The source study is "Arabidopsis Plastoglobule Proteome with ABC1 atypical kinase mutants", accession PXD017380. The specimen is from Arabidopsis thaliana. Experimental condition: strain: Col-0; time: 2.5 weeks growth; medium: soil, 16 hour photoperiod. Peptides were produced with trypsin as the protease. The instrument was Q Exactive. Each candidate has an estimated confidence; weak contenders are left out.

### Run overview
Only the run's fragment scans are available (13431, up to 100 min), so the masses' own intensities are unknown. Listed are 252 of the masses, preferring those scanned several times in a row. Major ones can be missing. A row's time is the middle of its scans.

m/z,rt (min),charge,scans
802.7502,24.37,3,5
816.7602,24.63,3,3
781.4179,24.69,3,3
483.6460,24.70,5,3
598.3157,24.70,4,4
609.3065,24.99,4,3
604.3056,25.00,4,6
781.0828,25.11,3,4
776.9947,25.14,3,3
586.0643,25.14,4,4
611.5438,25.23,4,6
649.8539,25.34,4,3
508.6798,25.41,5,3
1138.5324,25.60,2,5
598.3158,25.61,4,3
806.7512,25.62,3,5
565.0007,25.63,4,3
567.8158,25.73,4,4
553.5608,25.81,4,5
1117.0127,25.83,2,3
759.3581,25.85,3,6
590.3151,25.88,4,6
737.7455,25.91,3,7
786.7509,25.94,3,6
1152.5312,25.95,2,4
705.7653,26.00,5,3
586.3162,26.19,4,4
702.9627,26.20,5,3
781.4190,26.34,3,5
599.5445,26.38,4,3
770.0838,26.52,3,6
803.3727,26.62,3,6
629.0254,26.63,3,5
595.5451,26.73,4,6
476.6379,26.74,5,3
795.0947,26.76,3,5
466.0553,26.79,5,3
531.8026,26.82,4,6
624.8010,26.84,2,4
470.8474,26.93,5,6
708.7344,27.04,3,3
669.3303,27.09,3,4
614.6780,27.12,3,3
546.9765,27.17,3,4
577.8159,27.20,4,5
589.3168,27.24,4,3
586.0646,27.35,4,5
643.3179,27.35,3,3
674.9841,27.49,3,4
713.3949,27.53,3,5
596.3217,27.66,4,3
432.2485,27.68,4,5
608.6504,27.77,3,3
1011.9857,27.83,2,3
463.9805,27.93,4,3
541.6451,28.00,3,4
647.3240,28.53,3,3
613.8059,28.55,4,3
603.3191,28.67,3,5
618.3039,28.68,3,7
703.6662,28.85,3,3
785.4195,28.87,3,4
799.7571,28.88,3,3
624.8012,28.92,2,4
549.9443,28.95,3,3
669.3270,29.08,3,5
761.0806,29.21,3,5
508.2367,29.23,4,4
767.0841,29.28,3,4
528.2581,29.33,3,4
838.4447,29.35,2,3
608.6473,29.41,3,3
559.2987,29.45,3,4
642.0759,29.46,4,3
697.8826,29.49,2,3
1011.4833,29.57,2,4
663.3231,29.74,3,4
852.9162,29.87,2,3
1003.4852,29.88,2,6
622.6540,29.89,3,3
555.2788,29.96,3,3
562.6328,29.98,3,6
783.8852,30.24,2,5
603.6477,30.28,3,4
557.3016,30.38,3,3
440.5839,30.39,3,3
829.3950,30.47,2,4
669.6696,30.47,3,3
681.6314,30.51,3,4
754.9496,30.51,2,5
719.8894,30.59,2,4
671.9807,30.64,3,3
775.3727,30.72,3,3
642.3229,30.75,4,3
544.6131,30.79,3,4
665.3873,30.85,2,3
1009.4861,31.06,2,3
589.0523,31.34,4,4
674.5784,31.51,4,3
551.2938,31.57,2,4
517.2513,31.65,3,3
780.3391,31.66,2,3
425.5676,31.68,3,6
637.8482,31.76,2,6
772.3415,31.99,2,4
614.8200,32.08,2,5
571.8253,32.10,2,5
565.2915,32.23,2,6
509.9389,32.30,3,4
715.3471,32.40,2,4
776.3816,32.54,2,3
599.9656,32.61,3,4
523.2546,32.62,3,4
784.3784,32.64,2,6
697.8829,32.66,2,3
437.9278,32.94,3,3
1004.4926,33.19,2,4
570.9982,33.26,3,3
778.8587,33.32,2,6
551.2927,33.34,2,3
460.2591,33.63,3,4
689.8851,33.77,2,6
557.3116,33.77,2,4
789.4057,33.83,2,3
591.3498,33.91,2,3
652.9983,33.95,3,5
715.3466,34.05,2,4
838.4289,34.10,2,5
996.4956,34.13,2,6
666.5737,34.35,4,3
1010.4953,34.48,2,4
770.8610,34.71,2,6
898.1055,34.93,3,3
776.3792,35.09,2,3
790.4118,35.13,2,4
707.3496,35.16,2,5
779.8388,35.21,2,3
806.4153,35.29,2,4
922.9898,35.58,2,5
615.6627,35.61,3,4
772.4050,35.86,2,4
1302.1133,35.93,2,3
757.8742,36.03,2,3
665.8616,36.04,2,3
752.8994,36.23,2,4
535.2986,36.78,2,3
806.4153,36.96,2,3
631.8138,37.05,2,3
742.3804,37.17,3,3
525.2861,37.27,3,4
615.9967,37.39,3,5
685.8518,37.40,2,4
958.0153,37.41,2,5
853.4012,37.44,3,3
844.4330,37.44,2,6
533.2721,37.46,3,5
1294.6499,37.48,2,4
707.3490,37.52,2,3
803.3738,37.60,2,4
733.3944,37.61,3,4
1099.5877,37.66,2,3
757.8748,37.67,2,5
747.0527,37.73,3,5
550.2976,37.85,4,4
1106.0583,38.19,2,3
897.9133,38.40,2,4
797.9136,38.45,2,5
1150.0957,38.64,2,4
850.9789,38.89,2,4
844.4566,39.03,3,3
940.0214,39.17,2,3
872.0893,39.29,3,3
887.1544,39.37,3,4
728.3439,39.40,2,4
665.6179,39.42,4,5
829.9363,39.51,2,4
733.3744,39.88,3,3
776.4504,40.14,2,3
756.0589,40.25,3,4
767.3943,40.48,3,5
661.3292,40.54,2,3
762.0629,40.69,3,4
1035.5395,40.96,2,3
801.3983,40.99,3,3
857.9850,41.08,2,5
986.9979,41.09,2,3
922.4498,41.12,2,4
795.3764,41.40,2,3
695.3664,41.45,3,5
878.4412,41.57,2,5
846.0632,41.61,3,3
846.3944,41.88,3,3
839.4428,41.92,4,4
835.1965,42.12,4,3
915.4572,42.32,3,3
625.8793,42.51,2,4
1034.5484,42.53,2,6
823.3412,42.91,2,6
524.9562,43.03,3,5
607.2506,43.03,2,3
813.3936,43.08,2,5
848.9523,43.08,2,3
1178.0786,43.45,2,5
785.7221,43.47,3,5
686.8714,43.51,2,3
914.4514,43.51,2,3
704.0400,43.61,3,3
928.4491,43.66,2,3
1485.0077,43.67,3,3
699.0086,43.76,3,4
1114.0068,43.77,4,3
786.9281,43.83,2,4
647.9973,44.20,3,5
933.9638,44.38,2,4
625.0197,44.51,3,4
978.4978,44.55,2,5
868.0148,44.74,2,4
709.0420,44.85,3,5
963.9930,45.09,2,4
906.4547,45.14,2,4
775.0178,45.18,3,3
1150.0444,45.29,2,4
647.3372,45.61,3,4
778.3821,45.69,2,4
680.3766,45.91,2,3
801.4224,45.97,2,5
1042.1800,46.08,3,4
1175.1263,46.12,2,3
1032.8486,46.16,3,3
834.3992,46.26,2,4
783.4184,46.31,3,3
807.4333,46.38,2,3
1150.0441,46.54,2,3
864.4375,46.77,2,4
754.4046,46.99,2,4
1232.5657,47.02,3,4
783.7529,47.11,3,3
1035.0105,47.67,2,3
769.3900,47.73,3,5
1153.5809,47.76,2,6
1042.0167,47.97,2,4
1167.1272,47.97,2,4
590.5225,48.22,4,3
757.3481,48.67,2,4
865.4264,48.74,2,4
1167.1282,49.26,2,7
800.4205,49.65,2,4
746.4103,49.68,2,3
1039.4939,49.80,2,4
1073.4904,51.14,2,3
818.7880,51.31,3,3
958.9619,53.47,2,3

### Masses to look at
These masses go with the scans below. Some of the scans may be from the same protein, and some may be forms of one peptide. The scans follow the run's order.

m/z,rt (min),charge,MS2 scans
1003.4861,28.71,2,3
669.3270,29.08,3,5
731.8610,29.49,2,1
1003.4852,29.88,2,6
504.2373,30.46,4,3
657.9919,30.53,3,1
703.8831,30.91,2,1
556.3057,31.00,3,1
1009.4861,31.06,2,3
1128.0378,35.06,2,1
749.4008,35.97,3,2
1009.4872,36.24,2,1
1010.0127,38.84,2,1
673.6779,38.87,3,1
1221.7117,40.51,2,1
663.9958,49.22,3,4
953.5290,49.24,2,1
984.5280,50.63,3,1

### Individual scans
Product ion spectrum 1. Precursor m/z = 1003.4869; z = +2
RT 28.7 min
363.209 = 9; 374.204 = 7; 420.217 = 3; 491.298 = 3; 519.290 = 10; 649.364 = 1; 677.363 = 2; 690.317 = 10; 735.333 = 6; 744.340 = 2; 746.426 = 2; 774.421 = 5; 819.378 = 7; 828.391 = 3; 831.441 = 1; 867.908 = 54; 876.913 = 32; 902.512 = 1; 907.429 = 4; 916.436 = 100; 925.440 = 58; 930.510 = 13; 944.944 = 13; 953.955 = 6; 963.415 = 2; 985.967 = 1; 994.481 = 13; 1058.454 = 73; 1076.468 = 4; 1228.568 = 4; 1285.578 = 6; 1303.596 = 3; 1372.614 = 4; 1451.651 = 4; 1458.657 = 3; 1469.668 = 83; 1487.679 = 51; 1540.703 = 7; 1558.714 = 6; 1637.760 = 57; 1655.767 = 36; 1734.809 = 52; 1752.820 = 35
Sequences that fit:
1. VGPPPAPSGGLP(ox)GTDNSDQAR [probable, 90%]
Matched peaks: a6+ (491.298), b6+ (519.290), y6+ (690.317), y15-H2O++ (735.333), y15++ (744.340), y17-H2O++ (819.378), y17++ (828.391), y18-H2O++ (867.908), y18++ (876.913), a11+ (902.512), y19-H2O++ (916.436), y19++ (925.440), b11+ (930.510), y20-H2O++ (944.944), y20++ (953.955), y9+ (963.415), precursor-H2O++ (994.481), y10-H2O+ (1058.454), y10+ (1076.468), y12-H2O+ (1228.568), y13-H2O+ (1285.578), y13+ (1303.596), y14-H2O+ (1372.614), y15-H2O+ (1469.668), y15+ (1487.679), y16-H2O+ (1540.703), y16+ (1558.714), y17-H2O+ (1637.760), y17+ (1655.767), y18-H2O+ (1734.809), y18+ (1752.820)

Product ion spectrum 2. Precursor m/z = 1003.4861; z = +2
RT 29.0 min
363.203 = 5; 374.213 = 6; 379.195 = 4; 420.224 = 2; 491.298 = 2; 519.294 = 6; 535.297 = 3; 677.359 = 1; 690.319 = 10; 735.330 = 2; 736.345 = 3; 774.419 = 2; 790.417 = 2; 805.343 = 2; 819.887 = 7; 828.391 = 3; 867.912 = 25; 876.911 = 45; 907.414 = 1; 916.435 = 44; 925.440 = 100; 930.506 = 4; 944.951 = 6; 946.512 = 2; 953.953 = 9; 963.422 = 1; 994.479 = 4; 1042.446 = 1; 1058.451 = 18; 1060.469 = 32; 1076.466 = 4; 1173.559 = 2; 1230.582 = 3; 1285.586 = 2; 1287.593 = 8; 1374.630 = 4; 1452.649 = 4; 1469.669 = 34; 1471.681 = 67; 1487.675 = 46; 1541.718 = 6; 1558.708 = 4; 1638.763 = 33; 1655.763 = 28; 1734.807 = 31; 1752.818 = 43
Same precursor as scan 1 and at about the same time. A modification may sit on another residue here, which would move the fragments between the two sites. The peaks in common include that scan's y15+, y16+, y17+, y17++, y18+, y18++, y19++ and y20++.
Sequences that fit:
1. VGPPPAP(ox)SGGLPGTDNSDQAR [likely, 70%]
Matched peaks: PPPA internal (363.203), y3+ (374.213), a6+ (491.298), b6+ (519.294), y6+ (690.319), y15-H2O++ (735.330), y7+ (805.343), y17-NH3++ (819.887), y17++ (828.391), y18-H2O++ (867.912), y18++ (876.911), y19-H2O++ (916.435), y19++ (925.440), y20-H2O++ (944.951), b11+ (946.512), y20++ (953.953), y9+ (963.422), precursor-H2O++ (994.479), y10-H2O+ (1042.446), y10+ (1060.469), y11+ (1173.559), y12+ (1230.582), y13+ (1287.593), y14+ (1374.630), y15-H2O+ (1469.669), y15+ (1487.675), y16+ (1558.708), y17-NH3+ (1638.763), y17+ (1655.763), y18-H2O+ (1734.807), y18+ (1752.818)

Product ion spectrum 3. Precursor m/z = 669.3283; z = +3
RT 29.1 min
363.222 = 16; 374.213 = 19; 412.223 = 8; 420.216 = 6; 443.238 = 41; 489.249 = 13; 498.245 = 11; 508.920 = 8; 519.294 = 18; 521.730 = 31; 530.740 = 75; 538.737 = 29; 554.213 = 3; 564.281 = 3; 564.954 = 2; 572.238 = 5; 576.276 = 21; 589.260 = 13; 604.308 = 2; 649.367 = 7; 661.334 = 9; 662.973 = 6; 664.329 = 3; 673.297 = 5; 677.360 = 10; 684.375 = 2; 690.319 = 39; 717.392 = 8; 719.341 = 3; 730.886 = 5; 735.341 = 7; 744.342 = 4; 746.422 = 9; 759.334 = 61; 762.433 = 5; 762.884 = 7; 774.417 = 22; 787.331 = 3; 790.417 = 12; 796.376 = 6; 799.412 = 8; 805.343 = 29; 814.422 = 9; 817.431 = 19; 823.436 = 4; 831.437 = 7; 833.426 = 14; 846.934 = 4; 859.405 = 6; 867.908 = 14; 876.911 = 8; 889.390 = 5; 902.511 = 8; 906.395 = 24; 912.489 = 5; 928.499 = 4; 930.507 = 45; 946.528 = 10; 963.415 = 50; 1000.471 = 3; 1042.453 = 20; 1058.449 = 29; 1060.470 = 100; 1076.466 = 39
Same neutral mass as scan 1, at another charge and at about the same time. Recurring here: that scan's b6+, b11+, y6+, y9+, y10+, y15++ and y18++.
Sequences that fit:
1. VGPPPAPSGGLP(ox)GTDNSDQAR [likely, 75%]
Matched peaks: y3+ (374.213), PSGGL internal (412.223), b6+ (519.294), y10++ (538.737), y5+ (576.276), y6-NH3+ (673.297), y6+ (690.319), y15-H2O++ (735.341), y15++ (744.342), y7-H2O+ (787.331), b10-H2O+ (799.412), y7+ (805.343), b10+ (817.431), y18-H2O++ (867.908), y18++ (876.911), a11+ (902.511), y8+ (906.395), b11-H2O+ (912.489), b11+ (930.507), y9+ (963.415), y10-H2O+ (1058.449), y10+ (1076.466)

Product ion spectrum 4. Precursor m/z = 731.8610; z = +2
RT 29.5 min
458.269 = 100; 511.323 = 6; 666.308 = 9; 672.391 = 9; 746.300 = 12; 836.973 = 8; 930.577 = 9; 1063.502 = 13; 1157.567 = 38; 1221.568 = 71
Sequences that fit:
1. IQGTDEM(ox)TIPDVK [probable, 90%]
Matched peaks: y4+ (458.269), y12-H2O++ (666.308), y6+ (672.391), y9+ (1063.502), y11-CH4SO+ (1157.567), y11+ (1221.568)

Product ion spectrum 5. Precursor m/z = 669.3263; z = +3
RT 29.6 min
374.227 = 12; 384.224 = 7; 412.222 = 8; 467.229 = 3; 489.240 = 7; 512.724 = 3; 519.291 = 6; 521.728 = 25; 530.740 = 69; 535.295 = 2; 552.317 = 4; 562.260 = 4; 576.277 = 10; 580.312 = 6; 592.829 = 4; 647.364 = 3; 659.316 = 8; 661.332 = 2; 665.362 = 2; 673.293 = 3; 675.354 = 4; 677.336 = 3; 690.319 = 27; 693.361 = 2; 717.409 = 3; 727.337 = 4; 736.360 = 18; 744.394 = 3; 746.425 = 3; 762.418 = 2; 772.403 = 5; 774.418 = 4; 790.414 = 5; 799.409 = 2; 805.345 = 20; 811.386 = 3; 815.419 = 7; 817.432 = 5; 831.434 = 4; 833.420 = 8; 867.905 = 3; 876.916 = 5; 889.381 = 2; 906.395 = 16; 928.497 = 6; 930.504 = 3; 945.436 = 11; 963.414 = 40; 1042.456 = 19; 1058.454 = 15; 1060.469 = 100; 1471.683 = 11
Sequences that fit:
1. VGPP(ox)PAPSGGLPGTDNSDQAR [unlikely, 30%]
2. VGPPP(ox)APSGGLPGTDNSDQAR [unlikely, 30%]
3. VGPPPAP(ox)SGGLPGTDNSDQAR [unlikely, 5%]
The site of the modification is ambiguous.
Matched peaks (best match): PSGGL internal (412.222), PAPSGG internal (467.229), y4+ (489.240), y10-H2O++ (521.728), y10++ (530.740), b6+ (535.295), y5+ (576.277), y6-NH3+ (673.293), y6+ (690.319), y15-H2O++ (727.337), y7+ (805.345), y17-H2O++ (811.386), b10+ (833.420), y18-H2O++ (867.905), y18++ (876.916), y8+ (906.395), b11-H2O+ (928.497), y20-NH3++ (945.436), y9+ (963.414), y10-H2O+ (1042.456), y10+ (1060.469), y15+ (1471.683)

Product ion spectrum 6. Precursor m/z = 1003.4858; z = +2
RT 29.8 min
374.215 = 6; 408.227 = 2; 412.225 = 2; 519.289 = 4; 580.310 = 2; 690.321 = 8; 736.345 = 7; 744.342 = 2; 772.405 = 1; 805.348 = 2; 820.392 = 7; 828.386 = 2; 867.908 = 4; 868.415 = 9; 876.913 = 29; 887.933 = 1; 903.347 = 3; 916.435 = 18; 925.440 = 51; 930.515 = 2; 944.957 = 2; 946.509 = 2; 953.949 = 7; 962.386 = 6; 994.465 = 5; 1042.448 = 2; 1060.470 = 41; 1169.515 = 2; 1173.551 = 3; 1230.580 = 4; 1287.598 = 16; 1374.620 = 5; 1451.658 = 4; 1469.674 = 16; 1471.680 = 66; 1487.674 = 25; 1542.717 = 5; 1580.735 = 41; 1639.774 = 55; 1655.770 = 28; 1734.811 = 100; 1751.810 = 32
Sequences that fit:
1. VGPP(ox)PAPSGGLPGTDNSDQAR [possible, 45%]
2. VGPPP(ox)APSGGLPGTDNSDQAR [unlikely, 25%]
The site of the modification is ambiguous.
Matched peaks (best match): y3+ (374.215), y6+ (690.321), y15++ (736.345), y7+ (805.348), y17++ (820.392), y18-H2O++ (867.908), y18++ (876.913), y19-H2O++ (916.435), y19++ (925.440), y20-H2O++ (944.957), b11+ (946.509), y20++ (953.949), y10-H2O+ (1042.448), y10+ (1060.470), y11+ (1173.551), y12+ (1230.580), y13+ (1287.598), y14+ (1374.620), y15+ (1471.680), y16+ (1542.717), y17+ (1639.774), y18-H2O+ (1734.811)

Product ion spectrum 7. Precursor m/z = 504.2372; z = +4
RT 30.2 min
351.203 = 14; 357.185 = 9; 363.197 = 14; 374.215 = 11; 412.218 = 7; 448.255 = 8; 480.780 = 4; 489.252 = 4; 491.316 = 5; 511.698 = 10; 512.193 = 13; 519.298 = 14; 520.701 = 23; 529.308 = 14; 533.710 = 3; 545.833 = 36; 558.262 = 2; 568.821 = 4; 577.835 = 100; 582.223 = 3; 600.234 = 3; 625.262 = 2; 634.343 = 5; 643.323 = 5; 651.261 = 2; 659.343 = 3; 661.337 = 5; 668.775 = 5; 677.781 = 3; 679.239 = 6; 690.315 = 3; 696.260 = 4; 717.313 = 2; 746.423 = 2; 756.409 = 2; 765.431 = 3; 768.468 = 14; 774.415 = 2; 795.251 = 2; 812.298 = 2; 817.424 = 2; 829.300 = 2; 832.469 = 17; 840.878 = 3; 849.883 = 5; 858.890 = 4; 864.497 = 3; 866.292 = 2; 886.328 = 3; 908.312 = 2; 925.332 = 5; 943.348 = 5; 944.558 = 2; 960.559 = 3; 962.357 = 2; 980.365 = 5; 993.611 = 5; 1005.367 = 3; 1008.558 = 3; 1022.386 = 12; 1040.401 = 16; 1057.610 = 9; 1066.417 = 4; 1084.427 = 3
Sequences that fit:
1. VGPPPAPSGGLPGTDNSDQAR, carrying an aluminium ion in place of three protons (+23.958 Da) at an undetermined site [possible, 40%]
Matched peaks: b4+ (351.203), y3-NH3+ (357.185), y3+ (374.215), b5+ (448.255), b6+ (519.298), y10-H2O++ (533.710), y5-H2O+ (582.223), y5+ (600.234), y6-H2O+ (696.260), b10+ (817.424), y7+ (829.300), y10-H2O+ (1066.417), y10+ (1084.427)

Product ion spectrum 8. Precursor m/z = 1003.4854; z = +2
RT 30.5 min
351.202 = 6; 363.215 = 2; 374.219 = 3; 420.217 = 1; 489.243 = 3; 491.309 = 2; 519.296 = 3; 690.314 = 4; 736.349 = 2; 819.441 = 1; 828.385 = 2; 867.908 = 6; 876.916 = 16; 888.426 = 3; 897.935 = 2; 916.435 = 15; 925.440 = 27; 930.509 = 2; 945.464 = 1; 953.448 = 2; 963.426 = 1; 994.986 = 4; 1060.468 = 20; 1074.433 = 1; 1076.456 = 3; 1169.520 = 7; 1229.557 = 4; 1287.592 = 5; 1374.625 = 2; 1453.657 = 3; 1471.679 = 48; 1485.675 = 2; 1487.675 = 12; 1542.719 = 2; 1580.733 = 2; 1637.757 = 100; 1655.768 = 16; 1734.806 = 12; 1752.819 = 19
The same precursor as scan 1, but 2 min later. A modification may sit on another residue here, which would move the fragments between the two sites. The peaks in common include scan 1's y6+, y9+, y17+, y17++, y18+, y18++ and y19++.
Sequences that fit:
1. VGPPP(ox)APSGGLPGTDNSDQAR [likely, 75%]
Matched peaks: b4+ (351.202), y3+ (374.219), y4+ (489.243), y6+ (690.314), y15++ (736.349), y17++ (828.385), y18-H2O++ (867.908), y18++ (876.916), y19-H2O++ (916.435), y19++ (925.440), y9+ (963.426), y10+ (1060.468), y13+ (1287.592), y14+ (1374.625), y15-H2O+ (1453.657), y15+ (1471.679), y16+ (1542.719), y17-H2O+ (1637.757), y17+ (1655.768), y18-H2O+ (1734.806), y18+ (1752.819)

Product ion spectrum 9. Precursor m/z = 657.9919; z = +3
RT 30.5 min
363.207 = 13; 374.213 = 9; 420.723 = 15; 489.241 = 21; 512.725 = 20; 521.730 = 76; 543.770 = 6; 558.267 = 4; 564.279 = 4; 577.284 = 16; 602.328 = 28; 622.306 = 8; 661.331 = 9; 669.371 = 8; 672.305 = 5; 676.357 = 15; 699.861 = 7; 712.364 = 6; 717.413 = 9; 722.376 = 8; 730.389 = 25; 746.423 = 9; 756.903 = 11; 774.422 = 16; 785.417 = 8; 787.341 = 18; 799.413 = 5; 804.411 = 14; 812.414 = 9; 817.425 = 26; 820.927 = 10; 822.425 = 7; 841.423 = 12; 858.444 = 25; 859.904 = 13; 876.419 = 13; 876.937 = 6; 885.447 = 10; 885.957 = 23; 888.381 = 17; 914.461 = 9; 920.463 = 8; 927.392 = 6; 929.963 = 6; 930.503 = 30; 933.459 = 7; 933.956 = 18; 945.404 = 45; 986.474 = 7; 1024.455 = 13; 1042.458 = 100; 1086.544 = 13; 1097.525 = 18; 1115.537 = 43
Compared with scan 1, this peptide measures about 34.01 Da lighter. Shared peaks include scan 1's b11+. Moved by the same mass, divided by the ion's charge: scan 1's y10+ to 1042.458, y18++ to 859.904.
Sequences that fit:
1. VGPPPAPSGGLPGTDNS(-h2o)DQAR [likely, 65%]
2. VGPPPAPSGGLPGTD(-h2o)NSDQAR [unlikely, 15%]
3. VGPPPAPSGGLPGTDNSD(-h2o)QAR [unlikely, 10%]
The site of the modification is ambiguous.
Matched peaks (best match): y3+ (374.213), y4+ (489.241), y10-H2O++ (512.725), y10++ (521.730), y5+ (558.267), y6+ (672.305), y7+ (787.341), b10-H2O+ (799.413), b10+ (817.425), y18++ (859.904), y8+ (888.381), y9-H2O+ (927.392), b11+ (930.503), y9+ (945.404), precursor++ (986.474), y10-H2O+ (1024.455), y10+ (1042.458)

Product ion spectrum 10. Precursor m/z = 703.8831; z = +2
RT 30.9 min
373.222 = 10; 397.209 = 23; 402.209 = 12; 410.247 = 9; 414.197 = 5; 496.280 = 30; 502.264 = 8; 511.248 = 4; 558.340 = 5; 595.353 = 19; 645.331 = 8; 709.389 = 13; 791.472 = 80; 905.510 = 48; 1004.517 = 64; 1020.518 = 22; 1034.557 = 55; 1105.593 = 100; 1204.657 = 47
Sequences that fit:
1. TTVAENPVVVYSK [confident, 99%]
Matched peaks: y3+ (397.209), VAEN internal (414.197), y4+ (496.280), y5+ (595.353), y7+ (791.472), y8+ (905.510), y9+ (1034.557), y10+ (1105.593), y11+ (1204.657)

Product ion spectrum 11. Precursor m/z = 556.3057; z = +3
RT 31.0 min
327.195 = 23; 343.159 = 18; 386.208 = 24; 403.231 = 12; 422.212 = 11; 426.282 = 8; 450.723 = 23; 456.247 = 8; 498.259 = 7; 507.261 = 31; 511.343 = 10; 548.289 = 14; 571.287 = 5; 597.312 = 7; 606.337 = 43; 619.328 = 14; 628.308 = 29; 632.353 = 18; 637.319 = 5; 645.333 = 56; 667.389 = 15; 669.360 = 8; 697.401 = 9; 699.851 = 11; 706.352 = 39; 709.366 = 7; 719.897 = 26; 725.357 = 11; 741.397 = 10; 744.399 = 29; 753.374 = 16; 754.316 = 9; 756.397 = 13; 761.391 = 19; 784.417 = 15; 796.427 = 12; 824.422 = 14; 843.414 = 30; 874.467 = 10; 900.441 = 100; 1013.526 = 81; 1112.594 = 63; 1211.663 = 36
Sequences that fit:
1. VENIVVIGHSAC(pam)GGIK [likely, 70%]
Matched peaks: b3+ (343.159), y8++ (422.212), y9++ (450.723), b4+ (456.247), y10-H2O++ (498.259), y10++ (507.261), y5+ (548.289), y12++ (606.337), y6+ (619.328), y7+ (706.352), y14++ (719.897), y15++ (784.417), y8+ (843.414), y9+ (900.441), y10+ (1013.526), y11+ (1112.594), y12+ (1211.663)

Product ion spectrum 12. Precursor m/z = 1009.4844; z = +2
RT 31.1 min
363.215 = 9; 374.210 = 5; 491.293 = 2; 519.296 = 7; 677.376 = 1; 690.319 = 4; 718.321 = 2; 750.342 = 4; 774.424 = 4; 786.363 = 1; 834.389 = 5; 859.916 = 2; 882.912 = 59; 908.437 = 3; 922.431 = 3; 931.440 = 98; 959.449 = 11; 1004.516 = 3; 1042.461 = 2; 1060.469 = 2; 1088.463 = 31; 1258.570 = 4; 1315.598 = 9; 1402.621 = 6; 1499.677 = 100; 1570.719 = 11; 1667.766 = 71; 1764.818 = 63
Compared with scan 1, the neutral mass is about 12.00 Da heavier. The peaks in common include scan 1's b6+ and y6+. Moved by the same mass, divided by the ion's charge: scan 1's y10+ to 1088.463, y13+ to 1315.598, y15+ to 1499.677, y15++ to 750.342, y16+ to 1570.719.
Sequences that fit:
1. VGPPPAPSGGLPGT(fo)DNSDQAR [possible, 50%]
2. VGPPPAPSGGLPGTDNS(fo)DQAR [unlikely, 35%]
The site of the modification is ambiguous.
Matched peaks (best match): b6+ (519.296), y6+ (690.319), y15++ (750.342), y17++ (834.389), y18++ (882.912), y19-H2O++ (922.431), y19++ (931.440), y10+ (1088.463), y12+ (1258.570), y13+ (1315.598), y14+ (1402.621), y15+ (1499.677), y16+ (1570.719), y17+ (1667.766), y18+ (1764.818)

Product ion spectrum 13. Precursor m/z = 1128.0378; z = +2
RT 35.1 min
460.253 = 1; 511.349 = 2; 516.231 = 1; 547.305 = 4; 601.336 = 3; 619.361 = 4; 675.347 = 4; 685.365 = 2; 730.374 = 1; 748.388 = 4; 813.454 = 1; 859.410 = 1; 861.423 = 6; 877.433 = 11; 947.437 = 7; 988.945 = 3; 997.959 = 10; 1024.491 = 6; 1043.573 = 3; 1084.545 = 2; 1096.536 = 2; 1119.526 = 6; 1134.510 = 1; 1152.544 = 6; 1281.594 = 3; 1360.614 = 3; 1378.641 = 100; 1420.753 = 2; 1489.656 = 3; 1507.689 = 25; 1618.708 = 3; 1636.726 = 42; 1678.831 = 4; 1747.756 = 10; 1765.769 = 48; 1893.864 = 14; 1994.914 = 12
Sequences that fit:
1. FITKEEEPEQYWQSVGER [confident, 99%]
Matched peaks: y4+ (460.253), KEEE internal (516.231), b5-H2O+ (601.336), y6+ (675.347), b6-H2O+ (730.374), b6+ (748.388), y7+ (861.423), b7+ (877.433), y15++ (947.437), y16++ (997.959), y8+ (1024.491), precursor-NH3++ (1119.526), y9+ (1152.544), y10+ (1281.594), y11+ (1378.641), y12+ (1507.689), y13-H2O+ (1618.708), y13+ (1636.726), y14-H2O+ (1747.756), y14+ (1765.769), y15+ (1893.864), y16+ (1994.914)

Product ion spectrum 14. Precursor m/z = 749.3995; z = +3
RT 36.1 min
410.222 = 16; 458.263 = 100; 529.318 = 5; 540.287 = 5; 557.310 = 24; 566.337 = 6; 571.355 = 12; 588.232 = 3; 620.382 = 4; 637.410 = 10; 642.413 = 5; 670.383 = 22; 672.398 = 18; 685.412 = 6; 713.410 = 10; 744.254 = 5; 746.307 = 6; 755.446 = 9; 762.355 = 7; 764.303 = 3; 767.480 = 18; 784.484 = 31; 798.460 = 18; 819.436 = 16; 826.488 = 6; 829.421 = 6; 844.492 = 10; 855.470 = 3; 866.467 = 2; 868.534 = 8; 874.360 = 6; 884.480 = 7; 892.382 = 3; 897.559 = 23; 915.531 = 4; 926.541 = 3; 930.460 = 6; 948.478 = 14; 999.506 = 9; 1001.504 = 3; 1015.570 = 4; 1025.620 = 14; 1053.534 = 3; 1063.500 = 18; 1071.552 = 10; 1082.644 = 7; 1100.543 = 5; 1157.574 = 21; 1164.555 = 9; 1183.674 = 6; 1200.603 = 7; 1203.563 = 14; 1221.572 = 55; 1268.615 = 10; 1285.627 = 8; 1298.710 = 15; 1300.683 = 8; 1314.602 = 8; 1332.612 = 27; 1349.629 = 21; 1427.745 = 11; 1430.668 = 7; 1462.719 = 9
Compared with scan 4, the neutral mass is about 783.47 Da heavier. Shared peaks include that scan's y4+, y6+, y9+ and y11+.
Sequences that fit:
1. VKPALQFIQGTDEM(ox)TIPDVK [confident, 99%]
Matched peaks: y7++ (410.222), y4+ (458.263), PALQF internal (557.310), y5+ (571.355), b6-NH3+ (620.382), b6+ (637.410), y6+ (672.398), b7+ (784.484), y7+ (819.436), b15-H2O++ (829.421), y8-CH4SO+ (884.480), b8+ (897.559), y8-H2O+ (930.460), y8+ (948.478), y9-CH4SO+ (999.506), y18-NH3++ (1001.504), b9+ (1025.620), y9+ (1063.500), b10+ (1082.644), y11-CH4SO+ (1157.574), y10+ (1164.555), b11+ (1183.674), y11-H2O+ (1203.563), y11+ (1221.572), b12+ (1298.710), y12-NH3+ (1332.612), y12+ (1349.629), b13+ (1427.745), y13+ (1462.719)

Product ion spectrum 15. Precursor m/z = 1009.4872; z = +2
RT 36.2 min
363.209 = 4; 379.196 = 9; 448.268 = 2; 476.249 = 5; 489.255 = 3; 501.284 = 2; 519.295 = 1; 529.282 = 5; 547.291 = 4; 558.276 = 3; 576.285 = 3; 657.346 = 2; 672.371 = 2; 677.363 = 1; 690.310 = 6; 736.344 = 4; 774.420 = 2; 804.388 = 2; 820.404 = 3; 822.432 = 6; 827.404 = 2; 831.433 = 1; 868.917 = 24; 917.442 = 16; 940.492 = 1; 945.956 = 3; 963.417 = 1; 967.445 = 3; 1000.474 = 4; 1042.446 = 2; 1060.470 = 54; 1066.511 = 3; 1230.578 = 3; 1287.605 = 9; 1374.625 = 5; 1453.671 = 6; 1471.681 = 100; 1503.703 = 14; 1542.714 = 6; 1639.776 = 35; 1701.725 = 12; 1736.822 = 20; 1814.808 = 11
Sequences that fit:
1. (fo)-VGPPPAPSGGLPGTDNSDQAR [probable, 90%]
Matched peaks: b4+ (379.196), b5+ (476.249), a6+ (519.295), b6-H2O+ (529.282), b6+ (547.291), y5+ (576.285), y6+ (690.310), y15++ (736.344), b10-H2O+ (827.404), y18++ (868.917), y19++ (917.442), b11-H2O+ (940.492), y20++ (945.956), y9+ (963.417), precursor-H2O++ (1000.474), y10-H2O+ (1042.446), y10+ (1060.470), y12+ (1230.578), y13+ (1287.605), y14+ (1374.625), y15-H2O+ (1453.671), y15+ (1471.681), y16+ (1542.714), y17+ (1639.776), y18+ (1736.822)

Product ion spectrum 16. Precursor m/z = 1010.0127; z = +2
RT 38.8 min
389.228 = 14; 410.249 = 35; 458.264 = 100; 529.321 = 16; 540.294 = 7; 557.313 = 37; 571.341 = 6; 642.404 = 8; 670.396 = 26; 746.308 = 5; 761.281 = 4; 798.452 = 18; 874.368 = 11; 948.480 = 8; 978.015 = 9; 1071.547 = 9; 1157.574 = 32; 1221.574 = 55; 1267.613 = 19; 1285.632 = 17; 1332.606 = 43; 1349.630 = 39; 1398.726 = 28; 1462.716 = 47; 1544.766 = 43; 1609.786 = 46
Against scan 14, this peptide measures about 227.17 Da lighter. The peaks in common include scan 14's y4+, y8+, y11+, y12+ and y13+. Shifted by that mass: that scan's b7+ to 557.313 (b5+ here), b8+ to 670.396 (b6+ here), b9+ to 798.452 (b7+ here), b12+ to 1071.547 (b10+ here).
Sequences that fit:
1. PALQFIQGTDEM(ox)TIPDVK [probable, 90%]
Matched peaks: y4+ (458.264), b5+ (557.313), a6+ (642.404), b6+ (670.396), b7+ (798.452), y8+ (948.480), precursor-CH4SO++ (978.015), b10+ (1071.547), y11-CH4SO+ (1157.574), y11+ (1221.574), y12-CH4SO+ (1285.632), y12-NH3+ (1332.606), y12+ (1349.630), y13-CH4SO+ (1398.726), y13+ (1462.716), y14+ (1609.786)

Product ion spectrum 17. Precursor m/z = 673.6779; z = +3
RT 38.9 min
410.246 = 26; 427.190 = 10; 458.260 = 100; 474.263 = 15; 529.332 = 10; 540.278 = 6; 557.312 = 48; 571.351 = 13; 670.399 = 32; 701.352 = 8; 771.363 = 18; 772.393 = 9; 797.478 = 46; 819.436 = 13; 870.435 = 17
The same neutral mass as scan 16, at another charge and at about the same time. Recurring here: that scan's b5+, b6+ and y4+.
Sequences that fit:
1. PALQFIQGTDEM(ox)TIPDVK [probable, 90%]
Matched peaks: b4+ (410.246), y4+ (458.260), b5+ (557.312), y5+ (571.351), b6+ (670.399), y7+ (819.436)

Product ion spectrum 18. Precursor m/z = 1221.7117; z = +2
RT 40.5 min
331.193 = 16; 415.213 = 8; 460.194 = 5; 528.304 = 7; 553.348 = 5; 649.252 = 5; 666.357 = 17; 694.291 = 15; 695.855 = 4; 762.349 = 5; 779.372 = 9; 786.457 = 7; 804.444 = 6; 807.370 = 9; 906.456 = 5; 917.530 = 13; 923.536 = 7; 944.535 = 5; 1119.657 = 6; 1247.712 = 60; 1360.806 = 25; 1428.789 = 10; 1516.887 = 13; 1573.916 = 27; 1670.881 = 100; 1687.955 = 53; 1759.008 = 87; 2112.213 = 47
Sequences that fit:
1. LLGSVTIANGGVLPNIHQTLLPSK [probable, 90%]
Matched peaks: y3+ (331.193), y7+ (786.457), y8+ (923.536), y11+ (1247.712), y12+ (1360.806), y14+ (1516.887), y15+ (1573.916), y16+ (1687.955), y17+ (1759.008), b21+ (2112.213)

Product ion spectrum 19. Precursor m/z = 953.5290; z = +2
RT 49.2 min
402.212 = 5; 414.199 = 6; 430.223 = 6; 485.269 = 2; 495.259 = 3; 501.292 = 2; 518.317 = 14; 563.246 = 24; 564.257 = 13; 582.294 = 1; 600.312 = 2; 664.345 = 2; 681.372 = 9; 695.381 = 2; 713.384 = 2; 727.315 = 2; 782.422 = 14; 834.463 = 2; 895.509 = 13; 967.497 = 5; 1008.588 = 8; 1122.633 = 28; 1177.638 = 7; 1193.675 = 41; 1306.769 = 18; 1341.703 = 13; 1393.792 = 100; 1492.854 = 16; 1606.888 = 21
Sequences that fit:
1. EAVNVSLANLLTYPFVR [confident, 99%]
Matched peaks: b4+ (414.199), b5-H2O+ (495.259), y4+ (518.317), b6-H2O+ (582.294), y5-NH3+ (664.345), y5+ (681.372), b7-H2O+ (695.381), b7+ (713.384), y6+ (782.422), y7+ (895.509), y8+ (1008.588), y9+ (1122.633), y10+ (1193.675), y11+ (1306.769), y12+ (1393.792), y13+ (1492.854), y14+ (1606.888)

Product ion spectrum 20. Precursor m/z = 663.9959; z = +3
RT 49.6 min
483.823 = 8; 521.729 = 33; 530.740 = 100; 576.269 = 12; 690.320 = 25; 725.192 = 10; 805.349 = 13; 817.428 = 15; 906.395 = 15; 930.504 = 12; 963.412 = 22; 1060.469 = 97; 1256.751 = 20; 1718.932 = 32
Relative to scan 1, the neutral mass is about 15.99 Da lighter. The peaks in common include scan 1's b11+, y6+ and y9+. Shifted by that mass: that scan's y10+ to 1060.469.
Sequences that fit:
1. VGPPPAPSGGLPGTDNSDQAR [probable, 90%]
Matched peaks: y10-H2O++ (521.729), y10++ (530.740), y5+ (576.269), y6+ (690.320), y7+ (805.349), b10+ (817.428), y8+ (906.395), b11+ (930.504), y9+ (963.412), y10+ (1060.469)

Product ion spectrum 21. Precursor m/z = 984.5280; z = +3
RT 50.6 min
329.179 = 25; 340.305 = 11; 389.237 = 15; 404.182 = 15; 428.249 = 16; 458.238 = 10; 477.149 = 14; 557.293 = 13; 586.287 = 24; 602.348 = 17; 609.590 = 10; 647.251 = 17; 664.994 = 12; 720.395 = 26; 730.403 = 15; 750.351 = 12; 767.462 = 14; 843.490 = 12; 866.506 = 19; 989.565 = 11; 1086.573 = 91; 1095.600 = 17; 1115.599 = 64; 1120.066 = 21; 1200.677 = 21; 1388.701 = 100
Sequences that fit:
1. SLQVEPLVVELDQLGSEGSQLQNVLEK [probable, 90%]
Matched peaks: b3+ (329.179), y3+ (389.237), b4+ (428.249), b5+ (557.293), y5+ (602.348), y6+ (730.403), y7+ (843.490), b8+ (866.506), y10+ (1115.599), y13+ (1388.701)

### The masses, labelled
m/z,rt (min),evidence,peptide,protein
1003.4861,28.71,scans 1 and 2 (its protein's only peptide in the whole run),VGPPPAPSGGLP(ox)GTDNSDQAR,16 kDa subunit of oxygen evolving system of photosystem II (A0A178UY46) (rests on one peptide)
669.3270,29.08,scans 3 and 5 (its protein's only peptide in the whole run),VGPPPAPSGGLP(ox)GTDNSDQAR (uncertain),"16 kDa subunit of oxygen evolving system of photosystem II (A0A178UY46), if the peptide is right (rests on one peptide)"
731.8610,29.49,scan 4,IQGTDEM(ox)TIPDVK,PSB28
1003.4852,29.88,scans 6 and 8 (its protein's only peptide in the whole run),VGPPP(ox)APSGGLPGTDNSDQAR (uncertain),"16 kDa subunit of oxygen evolving system of photosystem II (A0A178UY46), if the peptide is right (rests on one peptide)"
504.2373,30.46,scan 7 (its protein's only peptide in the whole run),VGPPPAPSGGLPGTDNSDQAR with an aluminium ion in place of three protons (+23.958 Da); the site is not settled (only a guess),"16 kDa subunit of oxygen evolving system of photosystem II (A0A178UY46), if the peptide is right (rests on one peptide)"
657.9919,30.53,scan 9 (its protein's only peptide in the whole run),VGPPPAPSGGLPGTDNS(-h2o)DQAR (site uncertain),16 kDa subunit of oxygen evolving system of photosystem II (A0A178UY46) (rests on one peptide)
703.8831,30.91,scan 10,TTVAENPVVVYSK,GRXS12
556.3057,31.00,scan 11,VENIVVIGHSAC(pam)GGIK (uncertain),"BCA1 (or a close relative), if the peptide is right"
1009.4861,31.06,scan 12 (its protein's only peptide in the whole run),VGPPPAPSGGLPGT(fo)DNSDQAR (site uncertain),16 kDa subunit of oxygen evolving system of photosystem II (A0A178UY46) (rests on one peptide)
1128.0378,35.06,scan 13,FITKEEEPEQYWQSVGER,Transmembrane protein (Q8L9Q6)
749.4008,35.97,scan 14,VKPALQFIQGTDEM(ox)TIPDVK,PSB28
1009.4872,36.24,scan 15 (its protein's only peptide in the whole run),(fo)-VGPPPAPSGGLPGTDNSDQAR,16 kDa subunit of oxygen evolving system of photosystem II (A0A178UY46) (rests on one peptide)
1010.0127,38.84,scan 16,PALQFIQGTDEM(ox)TIPDVK,PSB28
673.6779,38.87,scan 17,PALQFIQGTDEM(ox)TIPDVK,PSB28
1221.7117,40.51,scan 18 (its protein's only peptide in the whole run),LLGSVTIANGGVLPNIHQTLLPSK,At1g08880 (or a close relative) (rests on one peptide)
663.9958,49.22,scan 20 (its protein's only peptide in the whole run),VGPPPAPSGGLPGTDNSDQAR,16 kDa subunit of oxygen evolving system of photosystem II (A0A178UY46) (rests on one peptide)
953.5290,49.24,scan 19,EAVNVSLANLLTYPFVR,BCA1 (or a close relative)
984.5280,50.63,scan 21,SLQVEPLVVELDQLGSEGSQLQNVLEK,GRXS12

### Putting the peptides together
- Scans 4, 14, 16 and 17: 3 peptides of Photosystem II reaction center PSB28 protein, chloroplastic (PSB28, Q8W0Y8). These scans cover residues 70-89 of its 183 residues.
- Scans 10 and 21: 2 peptides of Monothiol glutaredoxin-S12, chloroplastic (GRXS12, Q8LBS4). These scans cover residues 80-92 and 107-133 of its 179 residues.